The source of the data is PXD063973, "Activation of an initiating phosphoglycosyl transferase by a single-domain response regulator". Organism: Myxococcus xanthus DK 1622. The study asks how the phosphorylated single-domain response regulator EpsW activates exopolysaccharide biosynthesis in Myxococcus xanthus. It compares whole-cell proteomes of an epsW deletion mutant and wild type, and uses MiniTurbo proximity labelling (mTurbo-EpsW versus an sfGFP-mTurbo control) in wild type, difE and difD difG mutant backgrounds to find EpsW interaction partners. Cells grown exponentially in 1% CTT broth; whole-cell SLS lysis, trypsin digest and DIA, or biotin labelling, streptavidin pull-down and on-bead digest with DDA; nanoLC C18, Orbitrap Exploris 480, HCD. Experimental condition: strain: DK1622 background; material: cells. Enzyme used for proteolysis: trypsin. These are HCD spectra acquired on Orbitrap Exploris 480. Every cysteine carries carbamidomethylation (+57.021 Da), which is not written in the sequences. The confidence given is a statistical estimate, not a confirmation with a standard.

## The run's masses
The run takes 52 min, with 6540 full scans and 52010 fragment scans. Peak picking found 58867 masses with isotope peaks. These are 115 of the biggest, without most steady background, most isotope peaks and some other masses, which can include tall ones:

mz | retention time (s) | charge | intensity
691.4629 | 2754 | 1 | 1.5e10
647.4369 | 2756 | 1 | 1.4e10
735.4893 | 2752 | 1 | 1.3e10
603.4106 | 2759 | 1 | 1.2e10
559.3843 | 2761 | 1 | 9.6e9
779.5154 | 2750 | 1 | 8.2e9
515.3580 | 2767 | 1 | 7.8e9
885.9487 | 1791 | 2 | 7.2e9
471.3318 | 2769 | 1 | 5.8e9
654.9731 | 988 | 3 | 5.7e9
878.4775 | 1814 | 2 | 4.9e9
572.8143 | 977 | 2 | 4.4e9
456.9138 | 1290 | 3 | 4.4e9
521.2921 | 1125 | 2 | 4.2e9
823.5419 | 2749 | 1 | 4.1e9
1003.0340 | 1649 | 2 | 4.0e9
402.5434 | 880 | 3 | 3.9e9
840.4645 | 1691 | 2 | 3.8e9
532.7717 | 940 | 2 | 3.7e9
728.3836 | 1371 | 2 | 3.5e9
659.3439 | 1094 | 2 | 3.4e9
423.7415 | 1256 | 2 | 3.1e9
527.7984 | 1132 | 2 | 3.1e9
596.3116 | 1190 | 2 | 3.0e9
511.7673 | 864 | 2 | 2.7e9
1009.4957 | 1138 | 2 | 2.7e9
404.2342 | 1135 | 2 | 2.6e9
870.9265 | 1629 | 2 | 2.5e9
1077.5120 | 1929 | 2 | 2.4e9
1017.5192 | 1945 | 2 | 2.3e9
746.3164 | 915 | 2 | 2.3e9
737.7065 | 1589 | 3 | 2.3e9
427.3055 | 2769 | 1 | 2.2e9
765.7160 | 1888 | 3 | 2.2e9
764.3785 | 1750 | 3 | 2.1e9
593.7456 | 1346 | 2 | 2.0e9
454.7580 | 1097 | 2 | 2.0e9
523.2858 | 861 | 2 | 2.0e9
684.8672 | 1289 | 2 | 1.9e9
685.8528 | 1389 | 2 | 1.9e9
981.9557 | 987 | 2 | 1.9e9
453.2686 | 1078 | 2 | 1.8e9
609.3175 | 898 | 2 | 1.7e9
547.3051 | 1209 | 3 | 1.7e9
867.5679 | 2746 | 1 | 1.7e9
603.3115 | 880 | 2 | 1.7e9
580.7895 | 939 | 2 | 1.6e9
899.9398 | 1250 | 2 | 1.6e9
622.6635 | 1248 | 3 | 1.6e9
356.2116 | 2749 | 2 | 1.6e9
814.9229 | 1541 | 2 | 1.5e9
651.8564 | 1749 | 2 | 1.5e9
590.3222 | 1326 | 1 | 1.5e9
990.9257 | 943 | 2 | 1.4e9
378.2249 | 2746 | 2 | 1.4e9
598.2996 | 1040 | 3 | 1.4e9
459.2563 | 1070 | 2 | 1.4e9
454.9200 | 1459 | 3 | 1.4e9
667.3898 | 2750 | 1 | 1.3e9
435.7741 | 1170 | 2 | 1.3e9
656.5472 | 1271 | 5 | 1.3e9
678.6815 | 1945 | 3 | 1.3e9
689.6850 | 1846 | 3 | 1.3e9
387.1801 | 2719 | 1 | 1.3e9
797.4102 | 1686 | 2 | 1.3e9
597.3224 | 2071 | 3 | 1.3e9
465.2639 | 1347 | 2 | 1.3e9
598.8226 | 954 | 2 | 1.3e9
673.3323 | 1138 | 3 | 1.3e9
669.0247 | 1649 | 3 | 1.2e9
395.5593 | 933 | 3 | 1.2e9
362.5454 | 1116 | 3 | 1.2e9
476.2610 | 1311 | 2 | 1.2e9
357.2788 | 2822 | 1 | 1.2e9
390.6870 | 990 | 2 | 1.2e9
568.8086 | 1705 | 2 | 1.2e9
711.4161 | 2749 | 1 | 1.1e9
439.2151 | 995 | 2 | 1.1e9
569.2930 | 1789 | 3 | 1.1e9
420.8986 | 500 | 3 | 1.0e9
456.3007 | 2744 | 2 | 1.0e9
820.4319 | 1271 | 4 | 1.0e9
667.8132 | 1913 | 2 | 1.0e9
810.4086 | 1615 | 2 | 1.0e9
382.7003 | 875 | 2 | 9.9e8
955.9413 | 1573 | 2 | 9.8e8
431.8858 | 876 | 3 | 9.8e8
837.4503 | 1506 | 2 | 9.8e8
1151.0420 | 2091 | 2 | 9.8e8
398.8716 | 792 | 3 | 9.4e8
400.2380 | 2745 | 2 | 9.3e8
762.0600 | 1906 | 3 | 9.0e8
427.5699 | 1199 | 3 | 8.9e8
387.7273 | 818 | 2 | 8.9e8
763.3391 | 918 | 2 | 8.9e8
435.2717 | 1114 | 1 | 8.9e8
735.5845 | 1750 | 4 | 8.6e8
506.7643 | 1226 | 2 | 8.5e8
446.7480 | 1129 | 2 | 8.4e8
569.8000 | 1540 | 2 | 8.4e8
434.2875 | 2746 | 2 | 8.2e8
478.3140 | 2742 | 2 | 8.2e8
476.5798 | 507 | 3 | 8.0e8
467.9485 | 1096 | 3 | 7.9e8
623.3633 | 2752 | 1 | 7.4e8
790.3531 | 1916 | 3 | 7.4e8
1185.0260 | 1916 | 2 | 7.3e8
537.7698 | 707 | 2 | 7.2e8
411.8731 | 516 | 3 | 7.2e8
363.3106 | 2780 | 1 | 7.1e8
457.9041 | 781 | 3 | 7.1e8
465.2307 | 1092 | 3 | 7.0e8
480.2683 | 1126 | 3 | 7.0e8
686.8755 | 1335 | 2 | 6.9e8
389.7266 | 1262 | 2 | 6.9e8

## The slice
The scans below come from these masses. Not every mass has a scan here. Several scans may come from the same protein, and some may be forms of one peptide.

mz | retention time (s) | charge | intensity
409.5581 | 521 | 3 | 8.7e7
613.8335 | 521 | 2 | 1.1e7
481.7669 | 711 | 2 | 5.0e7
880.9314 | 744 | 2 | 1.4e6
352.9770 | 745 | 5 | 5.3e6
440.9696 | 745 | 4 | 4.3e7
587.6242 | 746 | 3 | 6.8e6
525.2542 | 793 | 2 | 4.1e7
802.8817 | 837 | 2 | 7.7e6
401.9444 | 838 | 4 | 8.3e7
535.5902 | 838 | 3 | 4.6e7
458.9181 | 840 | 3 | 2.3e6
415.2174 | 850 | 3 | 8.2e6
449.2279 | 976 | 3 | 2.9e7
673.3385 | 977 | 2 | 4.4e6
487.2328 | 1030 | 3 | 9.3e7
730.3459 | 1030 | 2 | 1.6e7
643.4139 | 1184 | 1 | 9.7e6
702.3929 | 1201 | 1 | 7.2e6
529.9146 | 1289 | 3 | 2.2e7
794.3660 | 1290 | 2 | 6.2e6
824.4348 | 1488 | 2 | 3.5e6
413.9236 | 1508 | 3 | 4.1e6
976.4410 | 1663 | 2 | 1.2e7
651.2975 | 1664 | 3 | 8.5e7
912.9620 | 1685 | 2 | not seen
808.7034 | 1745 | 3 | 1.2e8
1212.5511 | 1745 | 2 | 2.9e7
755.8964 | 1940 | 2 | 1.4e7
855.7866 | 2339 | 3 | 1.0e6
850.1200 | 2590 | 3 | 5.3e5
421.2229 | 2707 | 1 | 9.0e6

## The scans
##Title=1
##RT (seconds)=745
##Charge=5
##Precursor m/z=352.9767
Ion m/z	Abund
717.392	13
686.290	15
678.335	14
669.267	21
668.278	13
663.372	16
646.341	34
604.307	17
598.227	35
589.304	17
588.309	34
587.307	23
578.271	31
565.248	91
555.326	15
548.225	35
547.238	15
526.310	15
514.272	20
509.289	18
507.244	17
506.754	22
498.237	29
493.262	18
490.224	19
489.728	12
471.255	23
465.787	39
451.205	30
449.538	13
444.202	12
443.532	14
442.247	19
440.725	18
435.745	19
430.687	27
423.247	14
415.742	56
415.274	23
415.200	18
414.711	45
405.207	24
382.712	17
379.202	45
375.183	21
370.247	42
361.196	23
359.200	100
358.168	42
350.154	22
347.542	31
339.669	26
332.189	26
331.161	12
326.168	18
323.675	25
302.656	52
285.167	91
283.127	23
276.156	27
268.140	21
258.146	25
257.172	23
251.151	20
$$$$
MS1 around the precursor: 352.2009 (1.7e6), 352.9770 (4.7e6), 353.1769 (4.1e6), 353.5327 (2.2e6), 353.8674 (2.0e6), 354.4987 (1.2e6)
Matches:
- RQLQHYADALNTHHG (99%)
Peak assignments: 257.172 a2, 268.140 b2-NH3, 283.127 y5^2, 285.167 b2, 323.675 b5-NH3^2, 331.161 y6-NH3^2, 332.189 b5^2, 339.669 y6^2, 350.154 y3, 375.183 y7^2, 405.207 b6-NH3^2, 440.725 b7-NH3^2, 451.205 y4, 498.237 b8-NH3^2, 506.754 b8^2, 509.289 b4-NH3, 526.310 b4, 547.238 y5-H2O, 548.225 y5-NH3, 565.248 y5, 646.341 b5-NH3, 663.372 b5, 678.335 y6

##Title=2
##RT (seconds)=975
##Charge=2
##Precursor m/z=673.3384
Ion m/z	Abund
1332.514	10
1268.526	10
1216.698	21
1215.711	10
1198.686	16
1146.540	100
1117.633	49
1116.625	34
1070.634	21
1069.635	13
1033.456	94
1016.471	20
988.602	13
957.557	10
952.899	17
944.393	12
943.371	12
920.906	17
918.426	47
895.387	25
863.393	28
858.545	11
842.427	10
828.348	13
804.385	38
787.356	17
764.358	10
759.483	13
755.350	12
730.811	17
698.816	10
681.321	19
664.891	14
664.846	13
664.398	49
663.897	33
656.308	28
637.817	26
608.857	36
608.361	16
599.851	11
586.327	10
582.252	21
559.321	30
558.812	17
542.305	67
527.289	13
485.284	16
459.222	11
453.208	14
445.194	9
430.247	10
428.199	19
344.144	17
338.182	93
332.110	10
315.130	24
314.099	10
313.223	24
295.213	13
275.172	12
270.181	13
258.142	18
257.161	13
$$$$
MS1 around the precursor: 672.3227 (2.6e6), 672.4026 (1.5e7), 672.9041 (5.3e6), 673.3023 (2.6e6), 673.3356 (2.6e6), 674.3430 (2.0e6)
Matches:
- AKIDNMMGPNVR (99%)
Peak assignments: 257.161 y2-NH3, 295.213 b3-H2O, 313.223 b3, 485.284 y4, 542.305 y5, 637.817 y11^2, 656.308 b6-NH3, 787.356 b7-NH3, 918.426 y8, 1033.456 y9, 1146.540 y10
Probable co-eluting peptide: LDSELKNM(ox)QDM(ox)VEDYR, 3+, precursor 673.30. Ions: 338.182 y2, 445.194 b4, 453.208 y3, 582.252 y4, 681.321 y5, 1332.514 y10

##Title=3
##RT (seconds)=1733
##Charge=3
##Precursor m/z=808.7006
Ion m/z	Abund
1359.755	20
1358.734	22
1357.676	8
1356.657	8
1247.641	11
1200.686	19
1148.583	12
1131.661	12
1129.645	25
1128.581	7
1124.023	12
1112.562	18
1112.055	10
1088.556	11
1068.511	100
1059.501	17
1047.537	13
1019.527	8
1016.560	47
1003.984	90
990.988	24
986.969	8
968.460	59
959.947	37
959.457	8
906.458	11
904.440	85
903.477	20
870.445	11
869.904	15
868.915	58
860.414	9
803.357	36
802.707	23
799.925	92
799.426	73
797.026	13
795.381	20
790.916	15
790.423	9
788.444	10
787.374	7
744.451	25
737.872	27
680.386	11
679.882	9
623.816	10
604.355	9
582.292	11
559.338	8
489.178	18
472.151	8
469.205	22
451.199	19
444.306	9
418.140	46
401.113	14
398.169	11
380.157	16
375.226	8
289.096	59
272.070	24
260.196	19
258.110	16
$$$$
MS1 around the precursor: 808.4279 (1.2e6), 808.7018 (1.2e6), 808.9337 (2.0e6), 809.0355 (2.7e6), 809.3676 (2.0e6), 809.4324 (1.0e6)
Matches:
- CQEAQAFDEVWVATDDDRIR (99%)
Peak assignments: 272.070 b2-NH3, 289.096 b2, 401.113 b3-NH3, 418.140 b3, 444.306 y3, 472.151 b4-NH3, 489.178 b4, 559.338 y4, 623.816 y10^2, 737.872 y12^2, 795.381 y13^2, 802.707 precursor-H2O^3, 860.414 y14-NH3^2, 868.915 y14^2, 904.440 y15^2, 959.457 y16-H2O^2, 959.947 y16-NH3^2, 968.460 y16^2, 1003.984 y17^2, 1059.501 y18-H2O^2, 1068.511 y18^2, 1124.023 y19-NH3^2
Probable co-eluting peptide: EQGTAILDDVAKDLK, 2+, precursor 808.43. Ions: 258.110 b2, 260.196 y2, 375.226 y3, 903.477 y8, 1016.560 y9, 1129.645 y10, 1200.686 y11

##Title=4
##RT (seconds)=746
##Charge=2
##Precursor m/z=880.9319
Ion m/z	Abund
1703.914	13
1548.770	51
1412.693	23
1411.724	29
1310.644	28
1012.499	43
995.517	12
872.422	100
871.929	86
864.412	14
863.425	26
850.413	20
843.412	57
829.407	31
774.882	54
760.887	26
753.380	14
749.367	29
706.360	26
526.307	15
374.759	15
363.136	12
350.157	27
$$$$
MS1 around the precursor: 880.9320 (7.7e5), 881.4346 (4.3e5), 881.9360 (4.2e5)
Matches:
- RQLQHYADALNTHHG (99%)
Peak assignments: 350.157 y3, 526.307 b4, 706.360 b12^2, 749.367 y7, 774.882 b13^2, 843.412 b14^2, 864.412 y8, 871.929 precursor-H2O^2, 872.422 precursor-NH3^2, 1012.499 b8, 1310.644 b11, 1411.724 b12, 1548.770 b13

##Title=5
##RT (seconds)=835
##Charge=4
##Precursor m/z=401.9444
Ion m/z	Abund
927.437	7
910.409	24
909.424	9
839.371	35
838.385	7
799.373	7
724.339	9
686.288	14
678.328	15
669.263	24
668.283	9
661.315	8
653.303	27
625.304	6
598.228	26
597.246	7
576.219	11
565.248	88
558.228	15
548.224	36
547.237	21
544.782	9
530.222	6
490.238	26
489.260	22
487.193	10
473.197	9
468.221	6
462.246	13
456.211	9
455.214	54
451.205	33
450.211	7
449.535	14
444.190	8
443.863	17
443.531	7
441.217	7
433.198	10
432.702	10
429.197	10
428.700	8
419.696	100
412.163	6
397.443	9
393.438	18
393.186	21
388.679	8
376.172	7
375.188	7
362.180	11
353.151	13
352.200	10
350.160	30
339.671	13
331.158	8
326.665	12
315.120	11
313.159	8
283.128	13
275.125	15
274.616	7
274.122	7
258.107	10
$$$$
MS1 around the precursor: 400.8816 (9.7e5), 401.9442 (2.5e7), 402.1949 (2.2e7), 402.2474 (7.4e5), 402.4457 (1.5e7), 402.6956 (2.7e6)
Compared with scan 1, the neutral mass is about 156.10 Da lighter. The peaks in common include that scan's y3, y4, y5, y5^2, y6, y6^2 and y7^2. Shifted by that mass, divided by the ion's charge: that scan's b8^2 to 428.700 (b7^2 here).
Matches:
- QLQHYADALNTHHG (99%)
Peak assignments: 258.107 internal ADA, 274.122 y5-H2O^2, 274.616 y5-NH3^2, 275.125 internal HH, 283.128 y5^2, 326.665 b5-H2O^2, 331.158 y6-NH3^2, 339.671 y6^2, 350.160 y3, 352.200 b3-H2O, 362.180 b6-H2O^2, 375.188 y7^2, 376.172 internal THH, 397.443 precursor-H2O^4, 419.696 b7-H2O^2, 428.700 b7^2, 432.702 y8^2, 433.198 y4-H2O, 451.205 y4, 455.214 y12^3, 468.221 y9^2, 487.193 internal HYAD, 489.260 b4-H2O, 490.238 b4-NH3, 547.237 y5-H2O, 548.224 y5-NH3, 565.248 y5, 653.303 b5-NH3, 661.315 y6-NH3, 678.328 y6, 724.339 b6-NH3, 838.385 b7-H2O, 839.371 b7-NH3, 909.424 b8-H2O, 910.409 b8-NH3, 927.437 b8

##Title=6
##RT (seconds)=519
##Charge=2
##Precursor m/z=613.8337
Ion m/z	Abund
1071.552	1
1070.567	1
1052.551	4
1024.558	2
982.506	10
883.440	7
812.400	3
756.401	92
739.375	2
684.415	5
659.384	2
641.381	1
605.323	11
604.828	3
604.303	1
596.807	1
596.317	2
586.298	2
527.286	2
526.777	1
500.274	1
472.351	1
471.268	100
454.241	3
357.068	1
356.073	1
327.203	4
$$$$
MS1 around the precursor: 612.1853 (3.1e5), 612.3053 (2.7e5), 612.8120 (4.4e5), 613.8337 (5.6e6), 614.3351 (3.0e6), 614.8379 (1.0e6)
Matches:
- NIVASRDPQAR (99%)
Peak assignments: 327.203 b3, 454.241 y4-NH3, 471.268 y4, 500.274 y9^2, 526.777 b10^2, 586.298 y5, 604.828 precursor-H2O^2, 605.323 precursor-NH3^2, 641.381 b6, 739.375 b7-NH3, 756.401 b7, 812.400 y7-NH3, 883.440 y8-NH3, 982.506 y9-NH3, 1024.558 a10, 1052.551 b10

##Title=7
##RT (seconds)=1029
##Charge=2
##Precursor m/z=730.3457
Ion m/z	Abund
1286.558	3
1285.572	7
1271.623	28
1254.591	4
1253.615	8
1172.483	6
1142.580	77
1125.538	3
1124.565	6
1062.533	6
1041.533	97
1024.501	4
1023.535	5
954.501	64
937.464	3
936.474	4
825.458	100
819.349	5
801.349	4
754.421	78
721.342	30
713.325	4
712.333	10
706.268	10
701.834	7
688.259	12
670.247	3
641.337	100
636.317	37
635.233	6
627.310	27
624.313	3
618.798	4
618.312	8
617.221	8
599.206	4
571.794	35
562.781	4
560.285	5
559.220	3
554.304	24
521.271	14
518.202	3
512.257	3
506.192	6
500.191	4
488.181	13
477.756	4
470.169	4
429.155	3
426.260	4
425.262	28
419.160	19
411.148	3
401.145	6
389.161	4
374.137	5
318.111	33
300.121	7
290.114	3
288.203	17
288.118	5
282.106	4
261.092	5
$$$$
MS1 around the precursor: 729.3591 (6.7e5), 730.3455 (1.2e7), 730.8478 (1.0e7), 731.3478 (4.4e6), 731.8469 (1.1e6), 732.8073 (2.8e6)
Matches:
- GMETSEALSEHIR (99%)
Peak assignments: 261.092 internal ME, 288.118 internal SEA, 288.203 y2, 290.114 a3, 318.111 b3, 401.145 b4-H2O, 419.160 b4, 425.262 y3, 477.756 y8^2, 488.181 b5-H2O, 506.192 b5, 521.271 y9^2, 554.304 y4, 571.794 y10^2, 617.221 b6-H2O, 624.313 y5-NH3, 627.310 y11-H2O^2, 635.233 b6, 636.317 y11^2, 641.337 y5, 688.259 b7-H2O, 701.834 y12^2, 706.268 b7, 721.342 precursor-H2O^2, 754.421 y6, 801.349 b8-H2O, 819.349 b8, 825.458 y7, 954.501 y8, 1024.501 y9-NH3, 1041.533 y9, 1124.565 y10-H2O, 1142.580 y10, 1172.483 b11, 1253.615 y11-H2O, 1254.591 y11-NH3, 1271.623 y11, 1285.572 b12

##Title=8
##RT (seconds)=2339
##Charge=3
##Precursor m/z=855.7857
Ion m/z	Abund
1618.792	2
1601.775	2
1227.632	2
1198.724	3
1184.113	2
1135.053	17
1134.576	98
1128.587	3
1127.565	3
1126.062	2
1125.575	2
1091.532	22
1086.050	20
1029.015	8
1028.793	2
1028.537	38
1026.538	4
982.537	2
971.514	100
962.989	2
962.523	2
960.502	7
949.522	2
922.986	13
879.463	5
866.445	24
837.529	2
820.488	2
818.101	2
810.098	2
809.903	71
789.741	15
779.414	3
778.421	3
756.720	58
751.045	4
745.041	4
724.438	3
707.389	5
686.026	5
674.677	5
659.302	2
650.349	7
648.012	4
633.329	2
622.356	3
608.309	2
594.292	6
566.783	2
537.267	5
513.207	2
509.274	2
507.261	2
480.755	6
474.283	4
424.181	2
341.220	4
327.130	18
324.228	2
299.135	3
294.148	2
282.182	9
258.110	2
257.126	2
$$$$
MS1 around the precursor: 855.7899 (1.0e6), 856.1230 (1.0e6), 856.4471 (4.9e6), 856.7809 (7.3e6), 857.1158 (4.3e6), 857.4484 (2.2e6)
Matches:
- LLNLQAAIQQESQTFTAISNVM(ox)K picked at isotope +1 (90%)
Peak assignments: 294.148 y2, 341.220 b3, 507.261 y4, 594.292 y5, 707.389 y6, 724.438 b7, 778.421 y7, 820.488 b8-NH3, 837.529 b8, 879.463 y8, 1026.538 y9, 1127.565 y10

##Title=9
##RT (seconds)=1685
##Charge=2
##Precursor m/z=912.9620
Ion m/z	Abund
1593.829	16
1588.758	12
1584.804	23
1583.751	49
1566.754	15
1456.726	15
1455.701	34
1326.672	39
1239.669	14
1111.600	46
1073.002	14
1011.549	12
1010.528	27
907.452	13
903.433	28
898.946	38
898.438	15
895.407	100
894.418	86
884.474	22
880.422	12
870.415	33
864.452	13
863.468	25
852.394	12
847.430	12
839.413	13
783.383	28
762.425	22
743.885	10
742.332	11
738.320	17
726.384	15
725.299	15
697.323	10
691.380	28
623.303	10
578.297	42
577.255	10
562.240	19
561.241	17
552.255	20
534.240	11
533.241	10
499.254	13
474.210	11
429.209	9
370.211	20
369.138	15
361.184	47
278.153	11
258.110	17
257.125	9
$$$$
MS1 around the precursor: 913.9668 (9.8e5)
Matches:
- IQQESQTFTAISNVMK (99%)
Peak assignments: 278.153 y2, 370.211 b3, 499.254 b4, 578.297 y5, 691.380 y6, 697.323 b6-NH3, 762.425 y7, 783.383 y14-H2O^2, 847.430 y15-H2O^2, 863.468 y8, 1010.528 y9, 1111.600 y10, 1326.672 y12, 1455.701 y13, 1566.754 y14-NH3, 1583.751 y14

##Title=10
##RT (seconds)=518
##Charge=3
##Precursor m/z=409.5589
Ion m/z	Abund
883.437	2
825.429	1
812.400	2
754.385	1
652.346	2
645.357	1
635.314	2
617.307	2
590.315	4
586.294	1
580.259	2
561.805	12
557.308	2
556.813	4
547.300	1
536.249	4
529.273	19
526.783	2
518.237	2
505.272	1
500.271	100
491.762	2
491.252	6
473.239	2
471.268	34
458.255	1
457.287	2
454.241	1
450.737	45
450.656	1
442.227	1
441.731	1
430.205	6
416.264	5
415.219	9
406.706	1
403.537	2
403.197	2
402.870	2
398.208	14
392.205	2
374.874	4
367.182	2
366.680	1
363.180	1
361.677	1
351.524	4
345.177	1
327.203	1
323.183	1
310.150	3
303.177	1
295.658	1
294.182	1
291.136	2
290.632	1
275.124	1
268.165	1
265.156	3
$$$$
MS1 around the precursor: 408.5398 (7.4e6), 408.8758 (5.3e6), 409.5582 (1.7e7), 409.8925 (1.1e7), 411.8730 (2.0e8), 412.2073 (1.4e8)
Same neutral mass as scan 6, in a different charge state and at about the same time. The peaks in common include scan 6's b3, b10^2, y4, y5 and y9^2.
Matches:
- NIVASRDPQAR (99%)
Peak assignments: 327.203 b3, 406.706 y7-NH3^2, 415.219 y7^2, 430.205 internal ASRD, 441.731 y8-H2O^2, 442.227 y8-NH3^2, 450.737 y8^2, 454.241 y4-NH3, 471.268 y4, 491.762 y9-NH3^2, 500.271 y9^2, 526.783 b10^2, 556.813 y10^2, 586.294 y5, 812.400 y7-NH3, 883.437 y8-NH3

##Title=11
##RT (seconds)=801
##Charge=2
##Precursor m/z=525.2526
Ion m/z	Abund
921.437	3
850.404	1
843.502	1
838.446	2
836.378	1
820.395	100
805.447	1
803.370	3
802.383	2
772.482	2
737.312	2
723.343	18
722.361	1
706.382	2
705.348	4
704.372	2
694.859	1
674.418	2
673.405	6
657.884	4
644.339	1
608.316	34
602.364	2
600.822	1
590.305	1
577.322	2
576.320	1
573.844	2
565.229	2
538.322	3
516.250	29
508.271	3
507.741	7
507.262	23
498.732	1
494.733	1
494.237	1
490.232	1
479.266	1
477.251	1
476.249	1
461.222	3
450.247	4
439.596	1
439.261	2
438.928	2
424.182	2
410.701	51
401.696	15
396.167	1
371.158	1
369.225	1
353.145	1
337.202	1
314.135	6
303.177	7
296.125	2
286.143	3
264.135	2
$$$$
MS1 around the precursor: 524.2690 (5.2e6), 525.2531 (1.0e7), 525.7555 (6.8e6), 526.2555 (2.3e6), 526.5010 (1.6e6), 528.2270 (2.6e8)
Matches:
- QTPDTGFGAR (99%)
Peak assignments: 296.125 internal TPD-H2O, 303.177 y3, 314.135 internal TPD, 371.158 internal PDTG, 401.696 y8-H2O^2, 410.701 y8^2, 424.182 b4-H2O, 450.247 y4, 461.222 y9^2, 516.250 precursor-H2O^2, 590.305 y6-H2O, 608.316 y6, 723.343 y7, 802.383 y8-H2O, 803.370 y8-NH3, 820.395 y8, 921.437 y9

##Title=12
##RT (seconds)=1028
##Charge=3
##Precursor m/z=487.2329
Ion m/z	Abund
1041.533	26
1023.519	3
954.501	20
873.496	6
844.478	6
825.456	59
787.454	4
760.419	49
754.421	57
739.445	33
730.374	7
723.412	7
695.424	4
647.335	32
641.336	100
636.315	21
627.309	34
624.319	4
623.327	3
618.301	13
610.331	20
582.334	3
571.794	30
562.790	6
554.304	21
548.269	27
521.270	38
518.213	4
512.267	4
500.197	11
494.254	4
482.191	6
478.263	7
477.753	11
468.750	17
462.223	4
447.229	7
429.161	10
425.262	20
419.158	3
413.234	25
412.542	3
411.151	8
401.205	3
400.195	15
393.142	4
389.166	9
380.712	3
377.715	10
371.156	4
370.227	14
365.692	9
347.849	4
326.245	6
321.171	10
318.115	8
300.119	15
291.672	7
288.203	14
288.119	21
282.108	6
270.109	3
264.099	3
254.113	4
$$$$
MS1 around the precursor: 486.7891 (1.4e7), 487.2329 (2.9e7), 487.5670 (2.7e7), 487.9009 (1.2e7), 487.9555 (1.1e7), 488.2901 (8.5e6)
The same neutral mass as scan 7, in a different charge state and at about the same time. Shared peaks include that scan's y6, y7, y8, y8^2, y9, y9^2, y10^2 and y11^2.
Matches:
- GMETSEALSEHIR (99%)
Peak assignments: 270.109 internal SEA-H2O, 288.119 internal SEA, 288.203 y2, 318.115 b3, 321.171 y5^2, 377.715 y6^2, 389.166 internal TSEA, 401.205 internal SEAL, 413.234 y7^2, 419.158 b4, 425.262 y3, 468.750 y8-H2O^2, 477.753 y8^2, 512.267 y9-H2O^2, 521.270 y9^2, 554.304 y4, 562.790 y10-H2O^2, 571.794 y10^2, 623.327 y5-H2O, 627.309 y11-H2O^2, 636.315 y11^2, 641.336 y5, 754.421 y6, 825.456 y7, 954.501 y8, 1023.519 y9-H2O, 1041.533 y9
Probable co-eluting peptide: VLIVTGGGEK, 2+, precursor 486.79. Ions: 326.245 b3, 548.269 y6, 647.335 y7, 760.419 y8

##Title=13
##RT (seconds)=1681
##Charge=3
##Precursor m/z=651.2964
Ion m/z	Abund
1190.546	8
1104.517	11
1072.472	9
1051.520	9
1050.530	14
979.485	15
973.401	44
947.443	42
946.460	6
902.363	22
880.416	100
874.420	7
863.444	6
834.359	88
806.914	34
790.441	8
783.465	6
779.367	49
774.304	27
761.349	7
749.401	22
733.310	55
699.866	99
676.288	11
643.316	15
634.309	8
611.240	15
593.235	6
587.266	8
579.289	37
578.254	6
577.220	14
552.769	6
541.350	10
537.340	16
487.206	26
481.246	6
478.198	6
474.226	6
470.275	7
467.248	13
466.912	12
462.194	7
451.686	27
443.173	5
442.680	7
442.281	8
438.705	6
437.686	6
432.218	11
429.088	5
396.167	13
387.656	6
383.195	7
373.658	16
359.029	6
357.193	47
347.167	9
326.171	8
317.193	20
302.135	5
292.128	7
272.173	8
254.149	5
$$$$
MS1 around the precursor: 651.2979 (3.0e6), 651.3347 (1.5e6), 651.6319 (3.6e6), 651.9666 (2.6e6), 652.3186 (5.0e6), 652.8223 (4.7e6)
Matches:
- TGHEDAYQAVTEAFDAAR (99%)
Peak assignments: 292.128 internal YQ, 302.135 internal TEA, 317.193 y3, 387.656 b7^2, 432.218 y4, 442.680 b8-H2O^2, 443.173 b8-NH3^2, 451.686 b8^2, 478.198 b9-H2O^2, 481.246 y9-H2O^2, 487.206 b9^2, 578.254 b11-H2O^2, 579.289 y5, 587.266 b11^2, 593.235 b6-H2O, 611.240 b6, 774.304 b7, 779.367 y7, 880.416 y8, 902.363 b8, 973.401 b9, 979.485 y9, 1050.530 y10, 1072.472 b10

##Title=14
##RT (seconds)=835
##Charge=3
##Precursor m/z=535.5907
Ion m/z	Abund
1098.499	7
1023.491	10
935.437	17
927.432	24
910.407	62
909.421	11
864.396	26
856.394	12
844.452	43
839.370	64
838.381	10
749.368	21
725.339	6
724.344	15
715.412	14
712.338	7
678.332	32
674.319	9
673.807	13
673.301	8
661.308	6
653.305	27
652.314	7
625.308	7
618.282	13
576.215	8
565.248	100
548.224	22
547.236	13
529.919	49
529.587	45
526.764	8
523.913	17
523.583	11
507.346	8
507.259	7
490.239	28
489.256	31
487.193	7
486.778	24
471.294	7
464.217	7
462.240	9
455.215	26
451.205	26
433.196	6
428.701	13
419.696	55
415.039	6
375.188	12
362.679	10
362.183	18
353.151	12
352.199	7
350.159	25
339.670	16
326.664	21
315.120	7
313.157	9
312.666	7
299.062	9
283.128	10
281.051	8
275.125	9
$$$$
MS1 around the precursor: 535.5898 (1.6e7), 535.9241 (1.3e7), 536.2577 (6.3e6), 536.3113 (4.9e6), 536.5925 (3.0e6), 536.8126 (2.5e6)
Same neutral mass as scan 5, at another charge and at about the same time. Shared peaks include that scan's b8, y3, y4, y5, y5^2, y6, y6^2 and y7^2.
Matches:
- QLQHYADALNTHHG (99%)
Peak assignments: 275.125 internal HH, 283.128 y5^2, 326.664 b5-H2O^2, 339.670 y6^2, 350.159 y3, 352.199 b3-H2O, 362.183 b6-H2O^2, 375.188 y7^2, 419.696 b7-H2O^2, 428.701 b7^2, 433.196 y4-H2O, 451.205 y4, 455.215 b8-H2O^2, 464.217 b8^2, 487.193 internal HYAD, 489.256 b4-H2O, 490.239 b4-NH3, 529.587 precursor-H2O^3, 529.919 precursor-NH3^3, 547.236 y5-H2O, 548.224 y5-NH3, 565.248 y5, 618.282 y11^2, 652.314 b5-H2O, 653.305 b5-NH3, 661.308 y6-NH3, 673.301 y12-H2O^2, 678.332 y6, 724.344 b6-NH3, 749.368 y7, 838.381 b7-H2O, 839.370 b7-NH3, 856.394 b7, 864.396 y8, 909.421 b8-H2O, 910.407 b8-NH3, 927.432 b8, 935.437 y9, 1023.491 b9-NH3, 1098.499 y10

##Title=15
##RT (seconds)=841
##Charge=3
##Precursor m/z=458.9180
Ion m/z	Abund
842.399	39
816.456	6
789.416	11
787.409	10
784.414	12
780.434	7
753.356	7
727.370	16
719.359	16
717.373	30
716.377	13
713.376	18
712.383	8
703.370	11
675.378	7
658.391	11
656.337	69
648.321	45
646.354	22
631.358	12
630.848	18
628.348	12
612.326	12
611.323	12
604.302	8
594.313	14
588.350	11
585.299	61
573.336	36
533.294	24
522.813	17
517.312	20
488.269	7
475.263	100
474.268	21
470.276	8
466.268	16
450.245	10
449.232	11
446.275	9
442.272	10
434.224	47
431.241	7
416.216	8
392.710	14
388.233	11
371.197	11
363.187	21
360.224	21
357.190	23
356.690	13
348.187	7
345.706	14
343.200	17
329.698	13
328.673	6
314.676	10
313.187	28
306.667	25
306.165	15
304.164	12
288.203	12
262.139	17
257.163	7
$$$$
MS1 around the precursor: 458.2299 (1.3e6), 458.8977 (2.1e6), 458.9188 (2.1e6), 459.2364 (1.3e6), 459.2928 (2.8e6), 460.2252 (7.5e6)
Matches:
- NDTIK(me)NSISNVR (90%)
Peak assignments: 257.163 y2-NH3, 371.197 y3-NH3, 388.233 y3, 466.268 y8^2, 475.263 y4, 522.813 y9^2, 573.336 y10^2, 588.350 y5, 630.848 y11^2, 675.378 y6, 787.409 b7, 789.416 y7

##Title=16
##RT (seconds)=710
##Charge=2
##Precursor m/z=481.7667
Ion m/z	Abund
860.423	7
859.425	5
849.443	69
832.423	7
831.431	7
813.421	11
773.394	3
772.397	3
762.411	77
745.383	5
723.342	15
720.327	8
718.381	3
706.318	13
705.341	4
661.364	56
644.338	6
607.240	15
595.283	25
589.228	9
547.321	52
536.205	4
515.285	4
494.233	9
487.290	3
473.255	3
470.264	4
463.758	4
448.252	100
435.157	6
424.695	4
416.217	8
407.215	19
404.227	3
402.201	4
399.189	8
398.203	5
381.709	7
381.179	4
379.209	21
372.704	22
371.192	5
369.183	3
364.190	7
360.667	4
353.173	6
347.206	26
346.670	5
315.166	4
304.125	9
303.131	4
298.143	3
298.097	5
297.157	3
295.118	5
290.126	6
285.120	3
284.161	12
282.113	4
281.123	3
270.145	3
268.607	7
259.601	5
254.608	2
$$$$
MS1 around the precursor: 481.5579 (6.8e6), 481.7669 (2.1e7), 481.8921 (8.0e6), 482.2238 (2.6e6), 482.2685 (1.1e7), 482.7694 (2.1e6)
Matches:
- LSTNVTTAR (99%)
Peak assignments: 284.161 b3-H2O, 285.120 internal STN-H2O, 297.157 internal TNV-H2O, 303.131 internal STN, 315.166 internal TNV, 347.206 y3, 372.704 y7-H2O^2, 381.709 y7^2, 398.203 b4-H2O, 399.189 b4-NH3, 402.201 internal STNV, 416.217 b4, 448.252 y4, 473.255 precursor-NH3^2, 487.290 a5, 515.285 b5, 547.321 y5, 644.338 y6-NH3, 661.364 y6, 745.383 y7-NH3, 762.411 y7, 831.431 y8-H2O, 832.423 y8-NH3, 849.443 y8

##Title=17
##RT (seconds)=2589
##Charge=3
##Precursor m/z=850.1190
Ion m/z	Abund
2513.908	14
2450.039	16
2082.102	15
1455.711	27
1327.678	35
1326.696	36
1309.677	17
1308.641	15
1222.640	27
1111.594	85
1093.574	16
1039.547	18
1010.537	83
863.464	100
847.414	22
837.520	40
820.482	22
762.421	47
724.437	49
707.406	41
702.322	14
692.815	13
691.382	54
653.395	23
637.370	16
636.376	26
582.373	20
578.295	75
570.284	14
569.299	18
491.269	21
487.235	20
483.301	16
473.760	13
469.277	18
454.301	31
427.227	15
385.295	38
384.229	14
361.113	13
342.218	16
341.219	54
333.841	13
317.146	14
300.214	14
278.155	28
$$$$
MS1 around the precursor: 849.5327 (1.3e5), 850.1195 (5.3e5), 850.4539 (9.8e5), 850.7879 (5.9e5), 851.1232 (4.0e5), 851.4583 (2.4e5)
Compared with scan 9, the neutral mass is about 723.43 Da heavier. Shared peaks include scan 9's y5, y6, y7, y8, y9, y10, y12 and y13.
Matches:
- LLNLQAAIQQESQTFTAISNVMK (99%)
Peak assignments: 278.155 y2, 317.146 internal SQT, 341.219 b3, 454.301 b4, 469.277 internal LNLQ, 491.269 y4, 578.295 y5, 636.376 b6-NH3, 653.395 b6, 691.382 y6, 707.406 b7-NH3, 724.437 b7, 762.421 y7, 820.482 b8-NH3, 837.520 b8, 847.414 y15-H2O^2, 863.464 y8, 1010.537 y9, 1093.574 y10-H2O, 1111.594 y10, 1308.641 y12-H2O, 1326.696 y12, 1455.711 y13

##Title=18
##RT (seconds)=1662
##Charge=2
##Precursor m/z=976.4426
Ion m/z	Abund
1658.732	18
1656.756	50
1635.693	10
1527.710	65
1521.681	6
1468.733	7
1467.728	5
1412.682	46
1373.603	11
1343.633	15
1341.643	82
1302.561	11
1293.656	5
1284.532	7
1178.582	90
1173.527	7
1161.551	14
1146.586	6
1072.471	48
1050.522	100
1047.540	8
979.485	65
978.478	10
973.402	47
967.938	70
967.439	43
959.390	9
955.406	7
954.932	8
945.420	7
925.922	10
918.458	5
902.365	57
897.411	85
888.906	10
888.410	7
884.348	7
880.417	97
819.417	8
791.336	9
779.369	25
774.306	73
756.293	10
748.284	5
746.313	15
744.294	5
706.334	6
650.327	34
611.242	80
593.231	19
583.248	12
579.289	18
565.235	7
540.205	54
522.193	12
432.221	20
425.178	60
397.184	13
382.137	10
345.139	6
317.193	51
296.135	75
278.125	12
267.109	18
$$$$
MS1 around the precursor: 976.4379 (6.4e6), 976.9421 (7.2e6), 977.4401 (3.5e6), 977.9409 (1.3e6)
Same neutral mass as scan 13, in a different charge state and at about the same time. Shared peaks include scan 13's b10, y3, y4, y5, y7, y8, y9 and y10.
Matches:
- TGHEDAYQAVTEAFDAAR (99%)
Peak assignments: 267.109 internal HE, 278.125 b3-H2O, 296.135 b3, 317.193 y3, 382.137 internal HED, 397.184 a4, 425.178 b4, 432.221 y4, 522.193 b5-H2O, 540.205 b5, 579.289 y5, 583.248 a6, 593.231 b6-H2O, 611.242 b6, 650.327 y6, 746.313 a7, 756.293 b7-H2O, 774.306 b7, 779.369 y7, 880.417 y8, 884.348 b8-H2O, 888.410 y16-H2O^2, 888.906 y16-H2O^2 M+1, 897.411 y16^2, 902.365 b8, 925.922 y17^2, 967.439 precursor-H2O^2, 967.938 precursor-NH3^2, 973.402 b9, 979.485 y9, 1050.522 y10, 1072.471 b10, 1161.551 y11-NH3, 1173.527 b11, 1178.582 y11, 1302.561 b12, 1341.643 y12, 1373.603 b13, 1412.682 y13, 1527.710 y14, 1635.693 b15, 1656.756 y15

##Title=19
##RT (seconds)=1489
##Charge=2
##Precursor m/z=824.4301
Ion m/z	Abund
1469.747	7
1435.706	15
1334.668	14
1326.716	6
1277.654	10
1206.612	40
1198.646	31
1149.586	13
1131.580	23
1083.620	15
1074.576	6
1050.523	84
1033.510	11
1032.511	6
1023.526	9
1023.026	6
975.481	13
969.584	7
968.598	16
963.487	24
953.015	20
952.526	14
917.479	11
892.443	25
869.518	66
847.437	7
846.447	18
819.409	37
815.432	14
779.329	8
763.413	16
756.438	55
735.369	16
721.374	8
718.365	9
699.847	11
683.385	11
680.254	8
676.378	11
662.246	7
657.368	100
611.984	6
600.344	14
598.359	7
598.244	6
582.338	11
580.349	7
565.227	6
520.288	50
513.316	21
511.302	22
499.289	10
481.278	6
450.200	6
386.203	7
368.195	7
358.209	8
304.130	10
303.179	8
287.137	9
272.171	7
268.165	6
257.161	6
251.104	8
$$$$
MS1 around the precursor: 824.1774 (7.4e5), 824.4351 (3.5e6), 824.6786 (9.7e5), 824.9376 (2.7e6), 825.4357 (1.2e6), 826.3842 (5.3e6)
Matches: unidentified

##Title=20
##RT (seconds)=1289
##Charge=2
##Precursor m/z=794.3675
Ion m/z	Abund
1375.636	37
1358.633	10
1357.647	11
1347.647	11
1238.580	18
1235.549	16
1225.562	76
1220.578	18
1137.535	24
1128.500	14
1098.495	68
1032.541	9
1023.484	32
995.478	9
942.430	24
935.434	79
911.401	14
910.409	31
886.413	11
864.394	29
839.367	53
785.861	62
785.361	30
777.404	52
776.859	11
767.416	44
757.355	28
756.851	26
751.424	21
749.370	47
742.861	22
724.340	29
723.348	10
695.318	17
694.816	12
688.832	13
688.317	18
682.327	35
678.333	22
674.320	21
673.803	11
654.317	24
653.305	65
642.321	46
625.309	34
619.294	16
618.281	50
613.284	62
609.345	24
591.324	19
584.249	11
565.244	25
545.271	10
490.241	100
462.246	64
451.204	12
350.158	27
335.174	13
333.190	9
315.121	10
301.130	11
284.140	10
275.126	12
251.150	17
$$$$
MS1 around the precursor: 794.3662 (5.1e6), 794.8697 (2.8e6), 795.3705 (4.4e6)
Compared with scan 5, the neutral mass is about 17.03 Da lighter. Recurring here: that scan's y3, y4, y5 and y6. Shifted by that mass: scan 5's b8 to 910.409.
Matches:
- (pyro)-QLQHYADALNTHHG (99%)
Peak assignments: 275.126 internal HH, 301.130 internal HY, 335.174 b3-H2O, 350.158 y3, 451.204 y4, 462.246 a4, 490.241 b4, 565.244 y5, 618.281 y11^2, 625.309 a5, 653.305 b5, 673.803 y12-NH3^2, 678.333 y6, 688.317 b12^2, 724.340 b6, 749.370 y7, 756.851 b13^2, 757.355 b13^2 M+1, 785.361 precursor-H2O^2, 785.861 precursor-NH3^2, 839.367 b7, 864.394 y8, 910.409 b8, 935.434 y9, 1023.484 b9, 1098.495 y10, 1137.535 b10, 1220.578 b11-H2O, 1235.549 y11, 1238.580 b11, 1347.647 a12, 1375.636 b12

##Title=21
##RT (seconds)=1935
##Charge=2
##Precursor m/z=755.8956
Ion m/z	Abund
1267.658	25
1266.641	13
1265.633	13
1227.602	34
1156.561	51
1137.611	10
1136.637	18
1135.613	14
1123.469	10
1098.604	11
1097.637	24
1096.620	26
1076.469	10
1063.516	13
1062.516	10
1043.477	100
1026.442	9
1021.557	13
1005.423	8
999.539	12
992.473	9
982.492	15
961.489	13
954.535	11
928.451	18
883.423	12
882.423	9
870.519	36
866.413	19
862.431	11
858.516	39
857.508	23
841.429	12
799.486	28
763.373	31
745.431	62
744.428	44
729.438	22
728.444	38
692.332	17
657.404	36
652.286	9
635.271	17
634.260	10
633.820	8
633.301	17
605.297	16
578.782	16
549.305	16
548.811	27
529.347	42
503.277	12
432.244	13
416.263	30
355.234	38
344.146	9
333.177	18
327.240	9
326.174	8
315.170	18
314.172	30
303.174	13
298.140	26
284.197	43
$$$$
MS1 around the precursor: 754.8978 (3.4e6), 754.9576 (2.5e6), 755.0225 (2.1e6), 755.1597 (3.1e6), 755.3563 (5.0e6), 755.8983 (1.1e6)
Matches:
- AVLALN(deam)GDALYFSR (50%)
- something unlisted (50%)
Peak assignments: 284.197 b3, 327.240 a4, 355.234 b4, 578.782 y10^2, 605.297 y11-H2O^2, 928.451 y8, 1026.442 y9-NH3, 1043.477 y9, 1156.561 y10, 1227.602 y11

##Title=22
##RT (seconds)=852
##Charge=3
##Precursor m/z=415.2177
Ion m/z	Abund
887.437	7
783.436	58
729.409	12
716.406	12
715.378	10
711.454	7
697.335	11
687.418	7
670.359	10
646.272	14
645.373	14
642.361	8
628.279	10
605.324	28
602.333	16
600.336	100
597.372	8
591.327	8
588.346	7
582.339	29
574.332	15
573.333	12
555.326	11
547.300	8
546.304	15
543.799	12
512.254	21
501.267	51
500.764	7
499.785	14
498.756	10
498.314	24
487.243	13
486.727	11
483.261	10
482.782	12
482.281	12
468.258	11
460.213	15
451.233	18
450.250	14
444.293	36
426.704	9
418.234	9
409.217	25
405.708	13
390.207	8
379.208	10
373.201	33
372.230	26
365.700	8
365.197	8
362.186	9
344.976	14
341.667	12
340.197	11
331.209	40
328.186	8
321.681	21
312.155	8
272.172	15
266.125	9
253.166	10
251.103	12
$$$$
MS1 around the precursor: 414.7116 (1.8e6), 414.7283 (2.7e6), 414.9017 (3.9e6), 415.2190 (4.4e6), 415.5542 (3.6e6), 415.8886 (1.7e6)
Matches: no peptide assigned

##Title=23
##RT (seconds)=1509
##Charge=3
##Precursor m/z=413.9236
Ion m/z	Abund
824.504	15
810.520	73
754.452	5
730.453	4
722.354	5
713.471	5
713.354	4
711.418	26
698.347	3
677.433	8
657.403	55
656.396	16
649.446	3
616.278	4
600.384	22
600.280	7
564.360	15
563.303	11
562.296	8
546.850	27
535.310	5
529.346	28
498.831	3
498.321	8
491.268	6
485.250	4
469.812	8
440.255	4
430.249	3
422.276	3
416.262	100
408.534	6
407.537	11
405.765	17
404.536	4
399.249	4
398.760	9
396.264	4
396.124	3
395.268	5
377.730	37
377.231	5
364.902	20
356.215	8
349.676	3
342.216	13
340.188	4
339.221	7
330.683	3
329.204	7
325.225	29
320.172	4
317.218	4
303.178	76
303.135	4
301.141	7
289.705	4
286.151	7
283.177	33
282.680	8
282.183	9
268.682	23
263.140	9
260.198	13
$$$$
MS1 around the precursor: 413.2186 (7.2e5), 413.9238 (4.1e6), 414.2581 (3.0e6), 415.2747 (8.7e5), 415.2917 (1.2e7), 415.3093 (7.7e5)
Matches:
- FPGKPLAIIAGR (99%)
Peak assignments: 282.183 internal PLA, 283.177 internal PGK, 286.151 y3-NH3, 303.178 y3, 356.215 b7^2, 364.902 y11^3, 395.268 internal PLAI, 396.264 internal GKPL, 405.765 y8^2, 416.262 y4, 430.249 b4, 469.812 y9^2, 498.321 y10^2, 529.346 y5, 546.850 y11^2, 600.384 y6, 711.418 b7, 713.471 y7, 810.520 y8, 824.504 b8

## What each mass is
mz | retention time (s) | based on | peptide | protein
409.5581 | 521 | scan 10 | NIVASRDPQAR | Sigma 54 modulation protein (Q1DF46)
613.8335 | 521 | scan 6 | NIVASRDPQAR | Sigma 54 modulation protein (Q1DF46)
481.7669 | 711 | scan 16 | LSTNVTTAR | Uncharacterized protein (Q1D9L9)
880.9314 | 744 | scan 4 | RQLQHYADALNTHHG | Sigma 54 modulation protein (Q1DF46)
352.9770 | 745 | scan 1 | RQLQHYADALNTHHG | Sigma 54 modulation protein (Q1DF46)
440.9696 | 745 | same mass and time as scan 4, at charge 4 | RQLQHYADALNTHHG | Sigma 54 modulation protein (Q1DF46)
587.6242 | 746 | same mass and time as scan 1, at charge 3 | RQLQHYADALNTHHG | Sigma 54 modulation protein (Q1DF46)
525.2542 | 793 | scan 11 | QTPDTGFGAR | Uncharacterized protein (Q1D9L9)
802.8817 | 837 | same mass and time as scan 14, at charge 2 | QLQHYADALNTHHG | Sigma 54 modulation protein (Q1DF46)
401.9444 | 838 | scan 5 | QLQHYADALNTHHG | Sigma 54 modulation protein (Q1DF46)
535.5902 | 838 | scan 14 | QLQHYADALNTHHG | Sigma 54 modulation protein (Q1DF46)
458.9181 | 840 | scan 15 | NDTIK(me)NSISNVR | Uncharacterized protein (Q1D9L9)
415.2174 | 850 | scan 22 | unlabelled | -
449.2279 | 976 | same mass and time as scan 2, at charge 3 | AKIDNMMGPNVR | Uncharacterized protein (Q1D9L9)
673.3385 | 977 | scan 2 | AKIDNMMGPNVR | Uncharacterized protein (Q1D9L9)
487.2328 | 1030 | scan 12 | GMETSEALSEHIR | Sigma 54 modulation protein (Q1DF46)
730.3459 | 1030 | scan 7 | GMETSEALSEHIR | Sigma 54 modulation protein (Q1DF46)
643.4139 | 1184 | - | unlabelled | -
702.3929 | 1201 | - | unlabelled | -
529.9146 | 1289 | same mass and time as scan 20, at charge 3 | (pyro)-QLQHYADALNTHHG | Sigma 54 modulation protein (Q1DF46)
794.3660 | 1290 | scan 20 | (pyro)-QLQHYADALNTHHG | Sigma 54 modulation protein (Q1DF46)
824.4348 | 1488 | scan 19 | unlabelled | -
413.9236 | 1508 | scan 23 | FPGKPLAIIAGR | kdsB
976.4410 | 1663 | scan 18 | TGHEDAYQAVTEAFDAAR | Sigma 54 modulation protein (Q1DF46)
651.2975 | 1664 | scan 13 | TGHEDAYQAVTEAFDAAR | Sigma 54 modulation protein (Q1DF46)
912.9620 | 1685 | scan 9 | IQQESQTFTAISNVMK | Uncharacterized protein (Q1D9L9)
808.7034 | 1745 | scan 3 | CQEAQAFDEVWVATDDDRIR | kdsB
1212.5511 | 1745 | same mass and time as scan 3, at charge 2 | CQEAQAFDEVWVATDDDRIR | kdsB
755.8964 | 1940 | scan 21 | AVLALN(deam)GDALYFSR (uncertain) | kdsB, if the peptide is right
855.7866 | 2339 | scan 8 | LLNLQAAIQQESQTFTAISNVM(ox)K picked at isotope +1 | Uncharacterized protein (Q1D9L9)
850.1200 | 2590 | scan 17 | LLNLQAAIQQESQTFTAISNVMK | Uncharacterized protein (Q1D9L9)
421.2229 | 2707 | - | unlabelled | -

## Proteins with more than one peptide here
- Scans 1, 4, 5, 6, 7, 10, 12, 13, 14, 18 and 20: 5 peptides of Sigma 54 modulation protein (MXAN_0457, Q1DF46). These scans cover residues 11-23 and 68-111 of its 111 residues.
- Scans 2, 8, 9, 11, 15, 16 and 17: 6 peptides of Uncharacterized protein (MXAN_2434, Q1D9L9). These scans cover residues 2-32, 152-174 and 177-188 of its 188 residues.
- Scans 3 and 23: 2 peptides of 3-deoxy-manno-octulosonate cytidylyltransferase (kdsB, Q1DDB3). These scans cover residues 19-30 and 40-59 of its 246 residues. Scan 21 may belong here too.